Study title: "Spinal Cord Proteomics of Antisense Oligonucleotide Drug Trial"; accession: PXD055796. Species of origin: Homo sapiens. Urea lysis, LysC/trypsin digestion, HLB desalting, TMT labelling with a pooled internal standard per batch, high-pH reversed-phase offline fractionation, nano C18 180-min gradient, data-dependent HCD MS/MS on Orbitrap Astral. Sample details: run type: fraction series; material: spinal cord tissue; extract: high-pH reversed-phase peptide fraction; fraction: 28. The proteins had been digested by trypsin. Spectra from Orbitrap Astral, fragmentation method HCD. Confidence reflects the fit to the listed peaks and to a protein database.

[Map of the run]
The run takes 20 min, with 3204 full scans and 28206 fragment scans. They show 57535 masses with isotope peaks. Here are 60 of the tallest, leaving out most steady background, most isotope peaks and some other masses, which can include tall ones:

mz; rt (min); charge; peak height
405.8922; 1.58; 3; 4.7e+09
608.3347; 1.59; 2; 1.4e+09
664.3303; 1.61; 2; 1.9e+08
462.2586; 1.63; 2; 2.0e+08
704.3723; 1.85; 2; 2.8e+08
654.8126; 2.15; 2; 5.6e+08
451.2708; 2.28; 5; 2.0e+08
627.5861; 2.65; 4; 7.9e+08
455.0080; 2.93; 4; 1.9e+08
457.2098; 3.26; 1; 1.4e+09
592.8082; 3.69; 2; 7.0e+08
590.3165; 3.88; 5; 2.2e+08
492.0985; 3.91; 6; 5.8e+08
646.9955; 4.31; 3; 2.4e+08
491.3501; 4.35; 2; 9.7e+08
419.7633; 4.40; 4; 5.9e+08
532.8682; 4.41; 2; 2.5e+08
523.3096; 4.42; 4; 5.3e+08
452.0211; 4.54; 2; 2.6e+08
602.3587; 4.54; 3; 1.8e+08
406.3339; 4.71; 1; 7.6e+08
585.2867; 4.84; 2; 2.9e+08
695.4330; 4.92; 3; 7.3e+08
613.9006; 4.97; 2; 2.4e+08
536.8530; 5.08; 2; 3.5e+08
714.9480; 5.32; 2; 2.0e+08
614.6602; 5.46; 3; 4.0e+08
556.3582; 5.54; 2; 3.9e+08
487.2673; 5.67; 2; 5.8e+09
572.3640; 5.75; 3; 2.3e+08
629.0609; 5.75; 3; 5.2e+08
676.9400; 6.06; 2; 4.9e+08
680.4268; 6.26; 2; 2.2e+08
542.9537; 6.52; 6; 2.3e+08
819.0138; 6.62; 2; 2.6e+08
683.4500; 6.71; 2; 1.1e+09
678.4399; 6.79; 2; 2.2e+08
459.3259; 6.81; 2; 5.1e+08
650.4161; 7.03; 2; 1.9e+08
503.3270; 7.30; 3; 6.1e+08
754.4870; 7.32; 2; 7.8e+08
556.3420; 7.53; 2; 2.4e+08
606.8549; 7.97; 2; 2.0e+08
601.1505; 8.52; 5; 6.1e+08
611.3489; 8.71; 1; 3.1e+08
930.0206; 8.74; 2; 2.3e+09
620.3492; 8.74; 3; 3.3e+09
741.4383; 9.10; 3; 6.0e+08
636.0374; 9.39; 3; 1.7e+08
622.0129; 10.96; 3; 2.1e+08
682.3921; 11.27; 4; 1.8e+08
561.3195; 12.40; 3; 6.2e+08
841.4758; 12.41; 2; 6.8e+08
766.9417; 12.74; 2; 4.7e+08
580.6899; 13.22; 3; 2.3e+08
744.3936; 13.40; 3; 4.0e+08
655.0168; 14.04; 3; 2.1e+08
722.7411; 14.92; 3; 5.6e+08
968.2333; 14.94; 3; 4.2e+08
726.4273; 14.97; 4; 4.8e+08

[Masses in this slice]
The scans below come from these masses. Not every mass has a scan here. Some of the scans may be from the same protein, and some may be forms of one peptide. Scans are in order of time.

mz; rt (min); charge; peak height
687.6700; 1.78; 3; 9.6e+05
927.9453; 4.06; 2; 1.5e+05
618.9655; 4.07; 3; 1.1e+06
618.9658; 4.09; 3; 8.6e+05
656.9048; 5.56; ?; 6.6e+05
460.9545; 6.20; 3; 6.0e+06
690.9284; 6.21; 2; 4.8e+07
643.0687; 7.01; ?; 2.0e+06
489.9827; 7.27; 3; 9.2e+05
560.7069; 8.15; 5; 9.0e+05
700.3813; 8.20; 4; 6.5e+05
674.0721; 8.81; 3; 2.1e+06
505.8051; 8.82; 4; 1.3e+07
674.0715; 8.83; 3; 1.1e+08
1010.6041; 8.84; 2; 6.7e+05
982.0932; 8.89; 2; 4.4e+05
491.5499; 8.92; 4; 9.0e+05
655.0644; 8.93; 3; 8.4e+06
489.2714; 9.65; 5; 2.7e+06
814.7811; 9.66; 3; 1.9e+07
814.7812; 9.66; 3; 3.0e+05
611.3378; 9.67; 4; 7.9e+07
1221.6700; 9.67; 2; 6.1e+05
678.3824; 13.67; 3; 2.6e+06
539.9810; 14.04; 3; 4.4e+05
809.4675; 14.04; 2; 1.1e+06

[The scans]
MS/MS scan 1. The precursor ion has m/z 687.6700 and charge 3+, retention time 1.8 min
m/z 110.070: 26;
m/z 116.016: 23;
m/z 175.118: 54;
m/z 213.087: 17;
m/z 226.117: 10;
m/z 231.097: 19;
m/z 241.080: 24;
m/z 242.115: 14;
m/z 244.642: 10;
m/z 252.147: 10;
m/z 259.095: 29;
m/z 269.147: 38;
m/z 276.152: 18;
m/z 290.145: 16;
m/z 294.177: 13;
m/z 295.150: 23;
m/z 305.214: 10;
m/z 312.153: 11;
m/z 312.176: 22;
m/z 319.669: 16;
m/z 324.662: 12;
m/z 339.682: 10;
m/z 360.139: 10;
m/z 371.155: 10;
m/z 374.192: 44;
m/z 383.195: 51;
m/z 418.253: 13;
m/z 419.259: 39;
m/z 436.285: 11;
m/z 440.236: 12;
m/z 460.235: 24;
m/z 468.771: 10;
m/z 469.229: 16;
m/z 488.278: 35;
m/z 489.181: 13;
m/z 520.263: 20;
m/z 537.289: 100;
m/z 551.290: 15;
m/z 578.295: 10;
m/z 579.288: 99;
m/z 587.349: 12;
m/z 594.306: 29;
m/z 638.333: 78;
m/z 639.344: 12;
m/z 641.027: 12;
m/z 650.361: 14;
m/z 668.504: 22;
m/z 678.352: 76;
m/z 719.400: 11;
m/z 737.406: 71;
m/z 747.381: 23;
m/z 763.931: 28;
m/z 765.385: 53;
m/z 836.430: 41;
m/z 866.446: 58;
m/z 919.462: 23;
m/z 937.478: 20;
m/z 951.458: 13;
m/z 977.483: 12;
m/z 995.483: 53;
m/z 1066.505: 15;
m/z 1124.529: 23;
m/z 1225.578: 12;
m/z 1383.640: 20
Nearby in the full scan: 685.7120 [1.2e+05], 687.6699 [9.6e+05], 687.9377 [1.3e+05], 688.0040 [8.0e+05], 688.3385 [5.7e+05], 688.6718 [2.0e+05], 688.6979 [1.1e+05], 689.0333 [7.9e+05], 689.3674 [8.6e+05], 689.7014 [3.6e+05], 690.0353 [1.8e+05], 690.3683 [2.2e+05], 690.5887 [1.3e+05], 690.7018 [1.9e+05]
Peak identities:
| m/z | ion |
|---|---|
| 175.118 | y1+ +R |
| 312.176 | y2+ +H |
| 440.236 | y3+ +Q |
| 537.289 | y4+ +P |
| 269.147 | y4++ |
| 638.333 | y5+ +T |
| 319.669 | y5++ |
| 737.406 | y6+ +V |
| 866.446 | y7+ +E |
| 995.483 | y8+ +E |
| 1124.529 | y9+ +E |
| 1225.578 | y10+ +T |
| 1383.640 | y12+ +SA |
| 419.259 | b1+ +(tmtpro)-N |
| 579.288 | b2+ +C(cam) |
| 678.352 | b3+ +V |
| 765.385 | b4+ +S |
| 836.430 | b5+ +A |
| 937.478 | b6+ +T |
| 1066.505 | b7+ +E |
| 295.150 | y2-NH3+ |
| 520.263 | y4-NH3+ |
| 719.400 | y6-H2O+ |
| 977.483 | y8-H2O+ |
| 747.381 | b4-H2O+ |
| 919.462 | b6-H2O+ |
| 551.290 | a2+ |
| 650.361 | a3+ |
| 213.087 | int(TE-H2O) |
| 226.117 | int(PQ) |
| 231.097 | int(TE) |
| 360.139 | int(TEE) |
| 489.181 | int(TEEE) |
| 110.070 | imm H |
| 305.214 | cleaved tag |
Proposed peptide: (tmtpro)-NC(cam)VSATEEEVTPQHR, probability 99%

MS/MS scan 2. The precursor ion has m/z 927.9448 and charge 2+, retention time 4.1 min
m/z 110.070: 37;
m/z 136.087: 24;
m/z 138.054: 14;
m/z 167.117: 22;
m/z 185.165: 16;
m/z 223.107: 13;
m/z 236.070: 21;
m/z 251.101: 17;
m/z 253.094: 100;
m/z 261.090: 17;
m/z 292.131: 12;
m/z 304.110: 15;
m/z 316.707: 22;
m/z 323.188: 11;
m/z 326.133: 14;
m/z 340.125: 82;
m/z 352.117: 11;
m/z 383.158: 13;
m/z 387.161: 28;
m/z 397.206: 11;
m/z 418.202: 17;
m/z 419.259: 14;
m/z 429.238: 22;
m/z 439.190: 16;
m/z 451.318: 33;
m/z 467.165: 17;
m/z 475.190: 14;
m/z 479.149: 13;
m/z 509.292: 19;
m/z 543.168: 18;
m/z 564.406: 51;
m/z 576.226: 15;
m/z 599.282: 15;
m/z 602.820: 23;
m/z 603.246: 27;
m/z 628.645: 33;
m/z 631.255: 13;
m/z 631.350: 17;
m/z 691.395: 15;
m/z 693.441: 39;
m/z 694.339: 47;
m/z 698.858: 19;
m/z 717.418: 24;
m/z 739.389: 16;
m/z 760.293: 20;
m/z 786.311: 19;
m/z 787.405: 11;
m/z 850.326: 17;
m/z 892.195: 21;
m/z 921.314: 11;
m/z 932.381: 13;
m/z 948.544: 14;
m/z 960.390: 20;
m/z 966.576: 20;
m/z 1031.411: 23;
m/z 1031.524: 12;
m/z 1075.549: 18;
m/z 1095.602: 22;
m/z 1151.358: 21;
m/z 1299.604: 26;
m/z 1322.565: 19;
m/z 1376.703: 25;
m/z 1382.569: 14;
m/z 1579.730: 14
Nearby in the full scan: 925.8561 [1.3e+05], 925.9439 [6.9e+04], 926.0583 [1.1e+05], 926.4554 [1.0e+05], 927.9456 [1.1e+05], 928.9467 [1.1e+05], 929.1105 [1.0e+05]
Peak identities:
| m/z | ion |
|---|---|
| 451.318 | y1+ +K(tmtpro) |
| 564.406 | y2+ +L |
| 693.441 | y3+ +E |
| 966.576 | y6+ +AAM |
| 1095.602 | y7+ +E |
| 253.094 | b2+ +DH |
| 340.125 | b3+ +S |
| 631.255 | b5+ +YQ |
| 760.293 | b6+ +E |
| 1031.411 | b9+ +EAA |
| 948.544 | y6-H2O+ |
| 110.070 | imm H |
Proposed peptide: DHSYQEEAAMELK(tmtpro), probability 99%

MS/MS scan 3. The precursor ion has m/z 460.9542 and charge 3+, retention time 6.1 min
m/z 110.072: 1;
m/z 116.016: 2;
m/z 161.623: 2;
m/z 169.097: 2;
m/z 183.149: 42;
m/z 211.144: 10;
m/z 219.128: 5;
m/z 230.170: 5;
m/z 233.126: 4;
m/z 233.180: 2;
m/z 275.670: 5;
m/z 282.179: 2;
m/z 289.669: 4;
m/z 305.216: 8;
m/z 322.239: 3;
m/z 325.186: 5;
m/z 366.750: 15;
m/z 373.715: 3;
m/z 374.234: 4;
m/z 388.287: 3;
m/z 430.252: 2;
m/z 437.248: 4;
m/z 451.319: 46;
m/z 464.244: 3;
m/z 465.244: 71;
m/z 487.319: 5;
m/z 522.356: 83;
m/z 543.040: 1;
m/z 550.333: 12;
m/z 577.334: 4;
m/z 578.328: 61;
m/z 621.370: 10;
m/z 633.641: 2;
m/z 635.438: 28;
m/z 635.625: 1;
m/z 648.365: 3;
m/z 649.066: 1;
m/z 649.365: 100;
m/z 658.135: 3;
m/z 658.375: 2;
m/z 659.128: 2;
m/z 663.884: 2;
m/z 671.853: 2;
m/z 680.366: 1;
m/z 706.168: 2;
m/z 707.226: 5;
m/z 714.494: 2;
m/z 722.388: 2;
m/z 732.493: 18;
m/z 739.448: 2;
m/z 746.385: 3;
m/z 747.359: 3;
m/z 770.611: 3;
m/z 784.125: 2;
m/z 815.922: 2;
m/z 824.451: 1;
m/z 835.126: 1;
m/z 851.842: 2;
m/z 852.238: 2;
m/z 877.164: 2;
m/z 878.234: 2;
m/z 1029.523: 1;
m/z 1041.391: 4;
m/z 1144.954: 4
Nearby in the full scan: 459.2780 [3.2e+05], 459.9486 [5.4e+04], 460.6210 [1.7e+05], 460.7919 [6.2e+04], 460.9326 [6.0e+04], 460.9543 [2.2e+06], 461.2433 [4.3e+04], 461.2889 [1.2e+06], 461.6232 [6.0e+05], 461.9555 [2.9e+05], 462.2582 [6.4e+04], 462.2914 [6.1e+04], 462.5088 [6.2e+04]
Peak identities:
| m/z | ion |
|---|---|
| 451.319 | y1+ +K(tmtpro) |
| 522.356 | y2+ +A |
| 635.438 | y3+ +L |
| 732.493 | y4+ +P |
| 366.750 | y4++ |
| 465.244 | b1+ +(tmtpro)-C(cam) |
| 578.328 | b2+ +L |
| 649.365 | b3+ +A |
| 437.248 | a1+ |
| 550.333 | a2+ |
| 621.370 | a3+ |
| 169.097 | int(AP) |
| 183.149 | int(PL-CO) |
| 211.144 | int(PL) |
| 282.179 | int(LAP) |
| 305.216 | cleaved tag |
Proposed peptide: (tmtpro)-C(cam)LAPLAK(tmtpro), probability 99%

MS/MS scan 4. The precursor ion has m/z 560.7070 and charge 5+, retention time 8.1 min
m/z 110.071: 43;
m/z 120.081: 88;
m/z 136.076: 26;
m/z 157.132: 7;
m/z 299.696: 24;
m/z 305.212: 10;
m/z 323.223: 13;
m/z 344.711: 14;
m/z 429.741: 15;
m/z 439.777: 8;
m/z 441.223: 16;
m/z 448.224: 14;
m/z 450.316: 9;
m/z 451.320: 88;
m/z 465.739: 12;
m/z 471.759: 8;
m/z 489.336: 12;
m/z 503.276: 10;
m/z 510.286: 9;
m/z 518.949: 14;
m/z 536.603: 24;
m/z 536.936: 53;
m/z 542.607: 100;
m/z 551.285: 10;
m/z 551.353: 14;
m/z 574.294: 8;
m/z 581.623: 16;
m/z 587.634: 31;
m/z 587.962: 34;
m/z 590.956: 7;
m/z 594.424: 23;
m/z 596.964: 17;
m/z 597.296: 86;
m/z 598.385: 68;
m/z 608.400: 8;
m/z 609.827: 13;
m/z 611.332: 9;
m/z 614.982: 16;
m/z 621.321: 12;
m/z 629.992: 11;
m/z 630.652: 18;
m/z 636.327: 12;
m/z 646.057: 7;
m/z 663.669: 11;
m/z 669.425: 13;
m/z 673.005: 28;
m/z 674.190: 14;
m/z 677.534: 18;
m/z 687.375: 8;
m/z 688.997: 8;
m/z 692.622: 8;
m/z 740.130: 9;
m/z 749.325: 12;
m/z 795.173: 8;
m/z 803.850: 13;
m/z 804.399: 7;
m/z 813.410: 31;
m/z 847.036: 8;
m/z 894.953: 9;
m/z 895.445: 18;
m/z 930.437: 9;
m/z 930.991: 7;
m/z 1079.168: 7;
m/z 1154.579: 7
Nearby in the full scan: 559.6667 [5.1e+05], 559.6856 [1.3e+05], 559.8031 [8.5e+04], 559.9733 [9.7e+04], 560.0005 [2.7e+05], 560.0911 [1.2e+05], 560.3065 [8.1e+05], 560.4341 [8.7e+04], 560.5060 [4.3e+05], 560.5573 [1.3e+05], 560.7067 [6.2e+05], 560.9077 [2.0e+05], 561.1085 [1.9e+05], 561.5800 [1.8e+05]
Peak identities:
| m/z | ion |
|---|---|
| 451.320 | y1+ +K(tmtpro) |
| 598.385 | y2+ +F |
| 299.696 | y2++ |
| 669.425 | y3+ +A |
| 551.353 | b2+ +(tmtpro)-FV |
| 344.711 | b3++ +H |
| 687.375 | b10++ |
| 813.410 | b12++ +HD |
| 542.607 | b12+++ |
| 894.953 | b13++ +Y |
| 596.964 | b13+++ |
| 629.992 | b14+++ +V |
| 429.741 | b5-H2O++ |
| 503.276 | b6-H2O++ |
| 804.399 | b12-H2O++ |
| 441.223 | int(FHGV) |
| 110.071 | imm H |
| 120.081 | imm F |
| 136.076 | imm Y |
| 305.212 | cleaved tag |
| 597.296 | b13+++ M+1 |
Proposed peptide: (tmtpro)-FVHTSFHGVGHDYVQLAFK(tmtpro) at M+2, probability 99%

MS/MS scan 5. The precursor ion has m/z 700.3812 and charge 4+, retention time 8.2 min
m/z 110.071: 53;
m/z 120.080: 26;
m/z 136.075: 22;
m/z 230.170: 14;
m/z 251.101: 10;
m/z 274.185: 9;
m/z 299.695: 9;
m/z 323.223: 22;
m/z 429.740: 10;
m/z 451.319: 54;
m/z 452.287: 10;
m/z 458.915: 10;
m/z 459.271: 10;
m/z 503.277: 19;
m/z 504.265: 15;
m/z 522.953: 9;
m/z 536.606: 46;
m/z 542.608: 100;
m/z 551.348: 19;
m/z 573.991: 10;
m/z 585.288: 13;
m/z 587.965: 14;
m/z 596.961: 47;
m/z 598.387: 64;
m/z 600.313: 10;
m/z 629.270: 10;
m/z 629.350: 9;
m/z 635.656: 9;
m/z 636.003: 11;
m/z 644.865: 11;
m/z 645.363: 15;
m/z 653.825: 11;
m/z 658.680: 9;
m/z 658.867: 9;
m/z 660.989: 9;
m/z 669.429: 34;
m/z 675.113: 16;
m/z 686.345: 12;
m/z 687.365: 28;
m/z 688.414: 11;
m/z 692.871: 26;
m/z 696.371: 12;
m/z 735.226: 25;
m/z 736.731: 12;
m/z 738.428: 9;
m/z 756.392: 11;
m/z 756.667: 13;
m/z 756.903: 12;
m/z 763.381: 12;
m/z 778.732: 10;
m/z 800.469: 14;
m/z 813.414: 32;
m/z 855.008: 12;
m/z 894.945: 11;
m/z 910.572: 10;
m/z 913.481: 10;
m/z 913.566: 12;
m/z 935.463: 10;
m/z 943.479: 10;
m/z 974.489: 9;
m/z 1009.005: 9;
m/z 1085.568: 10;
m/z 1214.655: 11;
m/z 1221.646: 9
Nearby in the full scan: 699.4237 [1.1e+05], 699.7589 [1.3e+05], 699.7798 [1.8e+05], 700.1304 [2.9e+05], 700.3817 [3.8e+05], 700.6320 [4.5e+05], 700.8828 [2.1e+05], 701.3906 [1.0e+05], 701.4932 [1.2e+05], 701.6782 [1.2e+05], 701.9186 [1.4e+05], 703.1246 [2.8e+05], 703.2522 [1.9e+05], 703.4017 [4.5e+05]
Peak identities:
| m/z | ion |
|---|---|
| 451.319 | y1+ +K(tmtpro) |
| 598.387 | y2+ +F |
| 299.695 | y2++ |
| 669.429 | y3+ +A |
| 910.572 | y5+ +QL |
| 452.287 | b1+ +(tmtpro)-F |
| 551.348 | b2+ +V |
| 688.414 | b3+ +H |
| 658.867 | b9++ |
| 687.365 | b10++ +G |
| 504.265 | b11+++ +H |
| 813.414 | b12++ +D |
| 542.608 | b12+++ |
| 894.945 | b13++ +Y |
| 596.961 | b13+++ |
| 429.740 | b5-H2O++ |
| 503.277 | b6-H2O++ |
| 600.313 | b8-H2O++ |
| 935.463 | b14-H2O++ |
| 110.071 | imm H |
| 120.080 | imm F |
| 136.075 | imm Y |
Proposed peptide: (tmtpro)-FVHTSFHGVGHDYVQLAFK(tmtpro) at M+1, probability 99%

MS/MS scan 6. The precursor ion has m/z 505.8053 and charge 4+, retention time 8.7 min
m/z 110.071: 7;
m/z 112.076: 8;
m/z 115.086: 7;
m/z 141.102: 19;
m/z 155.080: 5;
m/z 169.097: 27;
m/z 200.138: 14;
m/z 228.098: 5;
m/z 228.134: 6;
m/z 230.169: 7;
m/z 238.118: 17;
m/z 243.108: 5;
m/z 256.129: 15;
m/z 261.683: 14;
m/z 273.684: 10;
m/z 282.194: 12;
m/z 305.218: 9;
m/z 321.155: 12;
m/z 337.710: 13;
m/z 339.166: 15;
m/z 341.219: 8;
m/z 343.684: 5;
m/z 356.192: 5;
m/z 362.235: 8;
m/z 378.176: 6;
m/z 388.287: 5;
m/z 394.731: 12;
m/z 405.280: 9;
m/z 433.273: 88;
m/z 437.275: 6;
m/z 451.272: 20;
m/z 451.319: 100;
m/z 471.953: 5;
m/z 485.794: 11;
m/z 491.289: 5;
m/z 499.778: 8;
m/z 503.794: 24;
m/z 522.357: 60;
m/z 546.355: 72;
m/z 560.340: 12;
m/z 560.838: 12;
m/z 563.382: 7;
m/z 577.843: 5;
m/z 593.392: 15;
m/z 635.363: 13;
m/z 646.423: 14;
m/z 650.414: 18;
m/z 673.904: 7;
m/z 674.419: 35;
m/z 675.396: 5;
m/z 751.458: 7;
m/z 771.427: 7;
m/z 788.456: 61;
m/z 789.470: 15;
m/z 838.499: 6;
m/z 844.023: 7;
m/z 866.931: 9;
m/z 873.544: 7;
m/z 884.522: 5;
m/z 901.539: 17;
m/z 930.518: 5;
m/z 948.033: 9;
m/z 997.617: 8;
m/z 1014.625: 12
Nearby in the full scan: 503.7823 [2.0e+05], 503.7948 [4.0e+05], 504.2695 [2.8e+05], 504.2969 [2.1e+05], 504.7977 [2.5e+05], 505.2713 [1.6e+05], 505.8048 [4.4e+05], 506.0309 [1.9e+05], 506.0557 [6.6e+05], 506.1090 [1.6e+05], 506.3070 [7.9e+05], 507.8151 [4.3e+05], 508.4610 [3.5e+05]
Peak identities:
| m/z | ion |
|---|---|
| 451.319 | y1+ +K(tmtpro) |
| 522.357 | y2+ +A |
| 261.683 | y2++ |
| 593.392 | y3+ +A |
| 650.414 | y4+ +G |
| 751.458 | y5+ +T |
| 838.499 | y6+ +S |
| 503.794 | y8++ +PA |
| 560.340 | y9++ +I |
| 673.904 | y11++ +NI |
| 362.235 | b1+ +(tmtpro)-G |
| 433.273 | b2+ +A |
| 546.355 | b3+ +L |
| 674.419 | b4+ +Q |
| 788.456 | b5+ +N |
| 901.539 | b6+ +I |
| 1014.625 | b7+ +I |
| 771.427 | b5-NH3+ |
| 884.522 | b6-NH3+ |
| 405.280 | a2+ |
| 646.423 | a4+ |
| 873.544 | a6+ |
| 141.102 | int(PA-CO) |
| 169.097 | int(PA) |
| 200.138 | int(NI-CO) |
| 228.134 | int(NI) |
| 238.118 | int(PAS-H2O) |
| 243.108 | int(QN) |
| 256.129 | int(PAS) |
| 341.219 | int(NII) |
| 356.192 | int(LQN) |
| 560.838 | y9++ M+1 |
Proposed peptide: (tmtpro)-GALQNIIPASTGAAK(tmtpro), probability 99%

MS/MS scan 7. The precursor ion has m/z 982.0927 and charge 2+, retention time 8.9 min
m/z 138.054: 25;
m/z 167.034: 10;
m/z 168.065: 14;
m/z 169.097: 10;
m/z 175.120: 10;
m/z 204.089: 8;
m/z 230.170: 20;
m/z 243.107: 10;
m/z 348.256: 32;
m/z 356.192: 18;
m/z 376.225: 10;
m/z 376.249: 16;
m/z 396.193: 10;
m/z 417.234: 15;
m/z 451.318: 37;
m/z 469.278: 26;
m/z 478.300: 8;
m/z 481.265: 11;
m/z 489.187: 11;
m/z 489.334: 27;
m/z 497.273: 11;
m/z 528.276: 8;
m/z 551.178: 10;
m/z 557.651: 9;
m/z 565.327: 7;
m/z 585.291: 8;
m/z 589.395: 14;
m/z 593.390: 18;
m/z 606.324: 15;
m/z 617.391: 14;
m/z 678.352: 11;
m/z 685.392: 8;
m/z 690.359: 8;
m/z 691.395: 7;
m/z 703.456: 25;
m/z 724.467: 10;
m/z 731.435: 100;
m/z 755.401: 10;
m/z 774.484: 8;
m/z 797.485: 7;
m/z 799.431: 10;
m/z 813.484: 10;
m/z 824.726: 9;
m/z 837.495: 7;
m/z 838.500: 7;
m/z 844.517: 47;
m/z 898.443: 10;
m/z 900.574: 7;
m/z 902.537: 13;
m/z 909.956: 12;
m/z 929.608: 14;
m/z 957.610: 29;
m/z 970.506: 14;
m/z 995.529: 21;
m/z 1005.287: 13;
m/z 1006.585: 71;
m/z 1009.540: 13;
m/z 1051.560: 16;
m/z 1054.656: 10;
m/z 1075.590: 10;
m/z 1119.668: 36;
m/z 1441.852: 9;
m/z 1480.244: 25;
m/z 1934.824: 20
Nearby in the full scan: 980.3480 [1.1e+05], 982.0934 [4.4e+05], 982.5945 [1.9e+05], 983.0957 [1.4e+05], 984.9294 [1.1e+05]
Relative to scan 6, the neutral mass is about 57.02 Da lighter. Recurring here: scan 6's y1+, y3+ and y6+. Shifted by that mass: that scan's b2+ to 376.249 (b1+ here), b3+ to 489.334 (b2+ here), b4+ to 617.391 (b3+ here), b5+ to 731.435 (b4+ here), b6+ to 844.517 (b5+ here).
Peak identities:
| m/z | ion |
|---|---|
| 451.318 | y1+ +K(tmtpro) |
| 593.390 | y3+ +AA |
| 838.500 | y6+ +STG |
| 1006.585 | y8+ +PA |
| 1119.668 | y9+ +I |
| 376.249 | b1+ +(tmtpro)-A |
| 489.334 | b2+ +L |
| 617.391 | b3+ +Q |
| 731.435 | b4+ +N |
| 844.517 | b5+ +I |
| 957.610 | b6+ +I |
| 1054.656 | b7+ +P |
| 348.256 | a1+ |
| 589.395 | a3+ |
| 929.608 | a6+ |
| 169.097 | int(PA) |
| 243.107 | int(QN) |
| 356.192 | int(LQN) |
| 469.278 | int(LQNI) |
Proposed peptide: (tmtpro)-ALQNIIPASTGAAK(tmtpro), probability 99%

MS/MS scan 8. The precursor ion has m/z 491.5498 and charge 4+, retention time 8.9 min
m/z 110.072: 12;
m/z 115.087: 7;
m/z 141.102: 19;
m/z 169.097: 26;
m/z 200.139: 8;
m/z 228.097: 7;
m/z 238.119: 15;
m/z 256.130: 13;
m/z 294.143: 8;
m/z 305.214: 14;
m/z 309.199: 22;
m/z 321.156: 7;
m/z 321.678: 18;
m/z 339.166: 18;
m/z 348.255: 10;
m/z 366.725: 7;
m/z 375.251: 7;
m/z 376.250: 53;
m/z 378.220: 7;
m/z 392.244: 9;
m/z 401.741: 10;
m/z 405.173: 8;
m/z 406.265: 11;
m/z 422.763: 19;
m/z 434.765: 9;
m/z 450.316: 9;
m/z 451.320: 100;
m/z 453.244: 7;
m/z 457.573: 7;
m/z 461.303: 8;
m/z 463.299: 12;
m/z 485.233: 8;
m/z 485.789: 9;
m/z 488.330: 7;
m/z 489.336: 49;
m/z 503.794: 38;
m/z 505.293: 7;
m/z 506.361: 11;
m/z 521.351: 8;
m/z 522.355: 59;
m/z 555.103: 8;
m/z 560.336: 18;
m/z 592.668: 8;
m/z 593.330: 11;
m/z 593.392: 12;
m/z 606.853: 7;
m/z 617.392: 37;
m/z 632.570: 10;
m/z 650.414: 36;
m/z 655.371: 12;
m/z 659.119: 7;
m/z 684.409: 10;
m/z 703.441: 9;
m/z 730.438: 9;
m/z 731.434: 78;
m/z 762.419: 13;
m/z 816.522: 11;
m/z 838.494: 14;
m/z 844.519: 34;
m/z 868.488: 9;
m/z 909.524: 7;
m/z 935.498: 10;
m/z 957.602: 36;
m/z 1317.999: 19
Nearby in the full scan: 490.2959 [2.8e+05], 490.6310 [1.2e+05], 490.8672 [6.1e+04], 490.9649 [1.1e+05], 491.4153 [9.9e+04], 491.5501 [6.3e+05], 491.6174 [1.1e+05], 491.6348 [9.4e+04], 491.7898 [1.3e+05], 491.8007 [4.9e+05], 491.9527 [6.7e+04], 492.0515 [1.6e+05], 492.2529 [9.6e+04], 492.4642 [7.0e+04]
Same neutral mass as scan 7, in a different charge state and at about the same time. Shared peaks include scan 7's b2+, b3+, b4+, b5+, b6+, y1+, y3+ and y6+.
Peak identities:
| m/z | ion |
|---|---|
| 451.320 | y1+ +K(tmtpro) |
| 522.355 | y2+ +A |
| 593.392 | y3+ +A |
| 650.414 | y4+ +G |
| 838.494 | y6+ +ST |
| 909.524 | y7+ +A |
| 503.794 | y8++ +P |
| 560.336 | y9++ +I |
| 376.250 | b1+ +(tmtpro)-A |
| 489.336 | b2+ +L |
| 617.392 | b3+ +Q |
| 731.434 | b4+ +N |
| 844.519 | b5+ +I |
| 957.602 | b6+ +I |
| 348.255 | a1+ |
| 703.441 | a4+ |
| 816.522 | a5+ |
| 141.102 | int(PA-CO) |
| 169.097 | int(PA) |
| 238.119 | int(PAS-H2O) |
| 256.130 | int(PAS) |
| 485.233 | int(PASTGA) |
| 305.214 | cleaved tag |
Proposed peptide: (tmtpro)-ALQNIIPASTGAAK(tmtpro), probability 99%

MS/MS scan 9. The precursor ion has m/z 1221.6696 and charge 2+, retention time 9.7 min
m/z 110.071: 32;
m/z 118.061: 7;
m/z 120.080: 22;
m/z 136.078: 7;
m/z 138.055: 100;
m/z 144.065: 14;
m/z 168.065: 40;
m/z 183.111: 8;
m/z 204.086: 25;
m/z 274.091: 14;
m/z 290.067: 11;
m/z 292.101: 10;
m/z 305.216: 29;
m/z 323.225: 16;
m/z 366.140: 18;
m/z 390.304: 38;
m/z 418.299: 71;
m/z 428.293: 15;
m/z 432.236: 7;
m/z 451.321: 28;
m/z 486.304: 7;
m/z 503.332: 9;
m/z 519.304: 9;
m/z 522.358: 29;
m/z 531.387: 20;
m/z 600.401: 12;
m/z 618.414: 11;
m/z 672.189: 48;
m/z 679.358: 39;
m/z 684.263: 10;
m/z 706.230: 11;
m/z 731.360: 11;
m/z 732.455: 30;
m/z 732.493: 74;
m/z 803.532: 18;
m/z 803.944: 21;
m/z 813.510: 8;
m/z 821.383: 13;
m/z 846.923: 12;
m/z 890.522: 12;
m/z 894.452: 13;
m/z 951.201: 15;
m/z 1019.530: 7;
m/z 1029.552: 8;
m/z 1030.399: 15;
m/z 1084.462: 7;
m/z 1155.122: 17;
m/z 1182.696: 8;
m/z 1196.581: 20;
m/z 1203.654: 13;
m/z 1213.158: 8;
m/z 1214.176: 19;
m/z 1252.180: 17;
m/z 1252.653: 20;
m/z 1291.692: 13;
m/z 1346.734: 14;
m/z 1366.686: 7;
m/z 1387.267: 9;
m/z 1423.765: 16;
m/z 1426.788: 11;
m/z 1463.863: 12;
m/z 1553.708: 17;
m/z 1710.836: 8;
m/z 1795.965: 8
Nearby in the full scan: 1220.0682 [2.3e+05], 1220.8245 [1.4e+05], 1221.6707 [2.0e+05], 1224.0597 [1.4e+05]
Compared with scan 3, this peptide measures about 1061.48 Da heavier. Recurring here: scan 3's y1+, y2+ and y4+. Shifted by that mass: that scan's b3+ to 1710.836 (b13+ here).
Peak identities:
| m/z | ion |
|---|---|
| 451.321 | y1+ +K(tmtpro) |
| 522.358 | y2+ +A |
| 732.493 | y4+ +PL |
| 803.532 | y5+ +A |
| 418.299 | b1+ +(tmtpro)-I |
| 531.387 | b2+ +I |
| 618.414 | b3+ +S |
| 732.455 | b4+ +N |
| 890.522 | b6+ +AS |
| 1252.653 | b9+ +C(cam)TT |
| 1366.686 | b10+ +N |
| 1710.836 | b13+ +C(cam)LA |
| 600.401 | b3-H2O+ |
| 390.304 | a1+ |
| 1213.158 | p-NH3++ |
| 305.216 | cleaved tag |
Proposed peptide: (tmtpro)-IISNASC(cam)TTNC(cam)LAPLAK(tmtpro), probability 99%

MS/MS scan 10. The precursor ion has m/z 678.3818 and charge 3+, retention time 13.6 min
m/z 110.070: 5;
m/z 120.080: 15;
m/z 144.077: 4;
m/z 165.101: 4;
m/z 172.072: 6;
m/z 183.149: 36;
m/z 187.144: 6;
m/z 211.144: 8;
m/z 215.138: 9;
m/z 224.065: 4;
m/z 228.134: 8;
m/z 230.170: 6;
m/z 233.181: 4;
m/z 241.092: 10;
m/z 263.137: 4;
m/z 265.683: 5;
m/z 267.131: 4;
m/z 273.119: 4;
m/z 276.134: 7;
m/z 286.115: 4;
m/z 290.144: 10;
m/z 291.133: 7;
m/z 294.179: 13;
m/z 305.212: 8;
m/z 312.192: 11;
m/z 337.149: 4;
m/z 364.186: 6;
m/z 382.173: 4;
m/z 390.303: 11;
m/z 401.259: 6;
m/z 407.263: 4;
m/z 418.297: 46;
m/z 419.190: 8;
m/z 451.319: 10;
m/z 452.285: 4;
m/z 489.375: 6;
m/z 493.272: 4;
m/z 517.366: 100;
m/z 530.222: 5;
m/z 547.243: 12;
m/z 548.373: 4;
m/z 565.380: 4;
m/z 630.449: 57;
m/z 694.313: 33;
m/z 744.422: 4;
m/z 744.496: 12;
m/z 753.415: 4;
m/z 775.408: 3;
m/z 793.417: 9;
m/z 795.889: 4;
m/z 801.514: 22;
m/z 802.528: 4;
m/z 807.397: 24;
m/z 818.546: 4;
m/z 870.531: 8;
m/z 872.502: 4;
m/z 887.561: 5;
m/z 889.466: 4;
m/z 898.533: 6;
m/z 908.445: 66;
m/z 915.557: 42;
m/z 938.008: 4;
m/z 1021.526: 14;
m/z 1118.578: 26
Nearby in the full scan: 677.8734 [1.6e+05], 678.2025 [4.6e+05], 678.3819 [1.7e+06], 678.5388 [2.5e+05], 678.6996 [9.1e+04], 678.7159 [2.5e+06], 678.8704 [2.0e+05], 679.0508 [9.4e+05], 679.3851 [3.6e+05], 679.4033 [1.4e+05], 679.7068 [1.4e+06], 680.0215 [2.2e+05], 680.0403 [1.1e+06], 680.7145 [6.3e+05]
Peak identities:
| m/z | ion |
|---|---|
| 290.144 | y2+ +RD |
| 419.190 | y3+ +E |
| 547.243 | y4+ +Q |
| 694.313 | y5+ +F |
| 807.397 | y6+ +I |
| 908.445 | y7+ +T |
| 1021.526 | y8+ +I |
| 1118.578 | y9+ +P |
| 418.297 | b1+ +(tmtpro)-L |
| 517.366 | b2+ +V |
| 630.449 | b3+ +I |
| 744.496 | b4+ +N |
| 801.514 | b5+ +G |
| 915.557 | b6+ +N |
| 273.119 | y2-NH3+ |
| 530.222 | y4-NH3+ |
| 898.533 | b6-NH3+ |
| 390.303 | a1+ |
| 489.375 | a2+ |
| 887.561 | a6+ |
| 144.077 | int(NG-CO) |
| 172.072 | int(NG) |
| 183.149 | int(PI-CO) |
| 187.144 | int(IT-CO) |
| 211.144 | int(PI) |
| 215.138 | int(IT) |
| 228.134 | int(IN) |
| 276.134 | int(FQ) |
| 286.115 | int(NGN) |
| 294.179 | int(PIT-H2O) |
| 312.192 | int(PIT) |
| 120.080 | imm F |
| 305.212 | cleaved tag |
Proposed peptide: (tmtpro)-LVINGNPITIFQERD, probability 99%

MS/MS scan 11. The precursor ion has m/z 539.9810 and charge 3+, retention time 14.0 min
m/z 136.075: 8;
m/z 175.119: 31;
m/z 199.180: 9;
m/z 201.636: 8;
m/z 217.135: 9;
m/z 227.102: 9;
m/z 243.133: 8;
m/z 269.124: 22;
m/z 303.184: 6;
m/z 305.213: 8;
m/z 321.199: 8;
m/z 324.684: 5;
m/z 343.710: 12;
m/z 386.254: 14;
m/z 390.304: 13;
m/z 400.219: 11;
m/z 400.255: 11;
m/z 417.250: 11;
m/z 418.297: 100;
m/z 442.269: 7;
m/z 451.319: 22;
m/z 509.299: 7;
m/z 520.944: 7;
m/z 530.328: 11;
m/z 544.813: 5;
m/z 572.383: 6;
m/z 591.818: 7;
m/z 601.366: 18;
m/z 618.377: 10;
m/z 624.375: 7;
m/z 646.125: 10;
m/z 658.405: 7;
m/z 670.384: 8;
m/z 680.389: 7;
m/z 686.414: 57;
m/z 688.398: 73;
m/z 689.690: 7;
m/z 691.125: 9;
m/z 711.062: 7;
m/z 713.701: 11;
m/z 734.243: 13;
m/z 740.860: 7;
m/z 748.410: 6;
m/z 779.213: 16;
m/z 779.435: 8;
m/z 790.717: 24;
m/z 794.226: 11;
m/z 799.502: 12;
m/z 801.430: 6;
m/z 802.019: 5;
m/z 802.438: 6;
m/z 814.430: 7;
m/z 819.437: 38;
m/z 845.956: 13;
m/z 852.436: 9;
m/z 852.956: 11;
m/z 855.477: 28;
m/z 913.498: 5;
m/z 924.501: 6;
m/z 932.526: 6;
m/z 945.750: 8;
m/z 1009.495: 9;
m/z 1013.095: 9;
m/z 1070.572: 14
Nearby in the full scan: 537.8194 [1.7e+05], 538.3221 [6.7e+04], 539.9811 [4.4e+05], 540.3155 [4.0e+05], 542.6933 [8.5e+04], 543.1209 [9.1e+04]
Peak identities:
| m/z | ion |
|---|---|
| 175.119 | y1+ +R |
| 417.250 | y3+ +LE |
| 530.328 | y4+ +L |
| 601.366 | y5+ +A |
| 688.398 | y6+ +S |
| 819.437 | y7+ +M |
| 932.526 | y8+ +I |
| 418.297 | b1+ +(tmtpro)-I |
| 686.414 | b4+ +PGN |
| 799.502 | b5+ +I |
| 400.219 | y3-NH3+ |
| 670.384 | y6-H2O+ |
| 801.430 | y7-H2O+ |
| 591.818 | y11-H2O++ |
| 390.304 | a1+ |
| 243.133 | int(LE) |
| 269.124 | int(PGN) |
| 305.213 | cleaved tag |
Proposed peptide: (tmtpro)-IPGNIMSALLER, probability 99%

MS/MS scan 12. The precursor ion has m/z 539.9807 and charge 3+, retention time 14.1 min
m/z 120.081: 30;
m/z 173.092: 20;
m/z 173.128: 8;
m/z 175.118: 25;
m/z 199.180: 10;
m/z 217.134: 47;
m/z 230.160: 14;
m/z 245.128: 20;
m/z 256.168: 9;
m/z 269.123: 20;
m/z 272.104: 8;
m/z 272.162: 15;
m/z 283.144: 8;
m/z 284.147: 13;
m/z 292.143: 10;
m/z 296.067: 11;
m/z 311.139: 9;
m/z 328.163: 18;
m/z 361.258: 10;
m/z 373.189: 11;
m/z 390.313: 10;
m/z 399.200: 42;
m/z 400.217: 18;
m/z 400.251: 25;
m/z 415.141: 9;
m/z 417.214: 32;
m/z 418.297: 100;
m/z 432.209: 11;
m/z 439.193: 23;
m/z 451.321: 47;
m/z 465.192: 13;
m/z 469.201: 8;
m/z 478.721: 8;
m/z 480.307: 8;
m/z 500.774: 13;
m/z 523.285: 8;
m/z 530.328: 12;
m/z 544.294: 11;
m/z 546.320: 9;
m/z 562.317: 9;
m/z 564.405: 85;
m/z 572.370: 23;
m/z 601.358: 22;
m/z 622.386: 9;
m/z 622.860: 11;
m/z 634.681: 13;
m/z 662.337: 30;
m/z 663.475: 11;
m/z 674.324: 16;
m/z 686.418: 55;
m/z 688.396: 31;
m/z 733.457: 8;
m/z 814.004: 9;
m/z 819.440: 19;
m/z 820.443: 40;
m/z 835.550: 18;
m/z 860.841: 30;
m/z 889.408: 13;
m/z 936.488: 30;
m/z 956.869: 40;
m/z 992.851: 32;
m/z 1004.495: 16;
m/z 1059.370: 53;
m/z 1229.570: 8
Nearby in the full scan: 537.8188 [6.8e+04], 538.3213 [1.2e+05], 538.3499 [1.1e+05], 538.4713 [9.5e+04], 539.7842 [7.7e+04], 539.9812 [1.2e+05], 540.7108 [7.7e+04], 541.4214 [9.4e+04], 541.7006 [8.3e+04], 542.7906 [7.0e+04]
Same precursor as scan 11 and at about the same time. The peaks in common include that scan's b1+, b4+, y1+, y4+, y6+ and y7+.
Peak identities:
| m/z | ion |
|---|---|
| 175.118 | y1+ +R |
| 530.328 | y4+ +LLE |
| 688.396 | y6+ +SA |
| 819.440 | y7+ +M |
| 418.297 | b1+ +(tmtpro)-I |
| 572.370 | b3+ +PG |
| 686.418 | b4+ +N |
| 400.217 | y3-NH3+ |
| 269.123 | int(PGN) |
| 272.162 | int(SAL) |
Proposed peptide: (tmtpro)-IPGNIMSALLER, probability 99%

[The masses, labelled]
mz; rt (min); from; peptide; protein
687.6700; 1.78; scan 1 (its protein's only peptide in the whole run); (tmtpro)-NC(cam)VSATEEEVTPQHR; STK11IP (rests on one peptide)
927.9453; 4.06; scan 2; DHSYQEEAAMELK(tmtpro); MOG
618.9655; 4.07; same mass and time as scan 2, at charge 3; DHSYQEEAAMELK(tmtpro); MOG
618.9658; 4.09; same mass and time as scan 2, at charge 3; DHSYQEEAAMELK(tmtpro); MOG
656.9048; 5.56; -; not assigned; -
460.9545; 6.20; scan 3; (tmtpro)-C(cam)LAPLAK(tmtpro); GAPDH (or a close relative)
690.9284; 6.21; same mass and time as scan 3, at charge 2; (tmtpro)-C(cam)LAPLAK(tmtpro); GAPDH (or a close relative)
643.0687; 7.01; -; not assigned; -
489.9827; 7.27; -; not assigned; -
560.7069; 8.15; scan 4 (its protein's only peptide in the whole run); (tmtpro)-FVHTSFHGVGHDYVQLAFK(tmtpro) at M+2; PGM2L1 (rests on one peptide)
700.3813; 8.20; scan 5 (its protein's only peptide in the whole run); (tmtpro)-FVHTSFHGVGHDYVQLAFK(tmtpro) at M+1; PGM2L1 (rests on one peptide)
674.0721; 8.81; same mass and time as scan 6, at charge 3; (tmtpro)-GALQNIIPASTGAAK(tmtpro); GAPDH
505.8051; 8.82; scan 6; (tmtpro)-GALQNIIPASTGAAK(tmtpro); GAPDH
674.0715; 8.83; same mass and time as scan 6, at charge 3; (tmtpro)-GALQNIIPASTGAAK(tmtpro); GAPDH
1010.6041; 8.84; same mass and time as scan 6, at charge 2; (tmtpro)-GALQNIIPASTGAAK(tmtpro); GAPDH
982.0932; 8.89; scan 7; (tmtpro)-ALQNIIPASTGAAK(tmtpro); GAPDH
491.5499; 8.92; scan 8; (tmtpro)-ALQNIIPASTGAAK(tmtpro); GAPDH
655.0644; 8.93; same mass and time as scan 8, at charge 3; (tmtpro)-ALQNIIPASTGAAK(tmtpro); GAPDH
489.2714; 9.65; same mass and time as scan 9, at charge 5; (tmtpro)-IISNASC(cam)TTNC(cam)LAPLAK(tmtpro); GAPDH
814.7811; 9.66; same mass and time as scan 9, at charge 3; (tmtpro)-IISNASC(cam)TTNC(cam)LAPLAK(tmtpro); GAPDH
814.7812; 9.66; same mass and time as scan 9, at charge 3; (tmtpro)-IISNASC(cam)TTNC(cam)LAPLAK(tmtpro); GAPDH
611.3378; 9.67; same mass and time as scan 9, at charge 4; (tmtpro)-IISNASC(cam)TTNC(cam)LAPLAK(tmtpro); GAPDH
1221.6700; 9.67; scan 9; (tmtpro)-IISNASC(cam)TTNC(cam)LAPLAK(tmtpro); GAPDH
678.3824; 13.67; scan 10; (tmtpro)-LVINGNPITIFQERD; GAPDH
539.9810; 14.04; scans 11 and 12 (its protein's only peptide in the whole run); (tmtpro)-IPGNIMSALLER; TMEM68 (rests on one peptide)
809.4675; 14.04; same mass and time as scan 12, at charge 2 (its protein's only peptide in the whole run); (tmtpro)-IPGNIMSALLER; TMEM68 (rests on one peptide)

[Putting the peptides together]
- Scans 3, 6, 7, 8, 9 and 10: 5 peptides of Glyceraldehyde-3-phosphate dehydrogenase (GAPDH, P04406). These scans cover residues 67-81, 146-162 and 201-215 of its 335 residues. 1 of the peptides could also come from a close relative.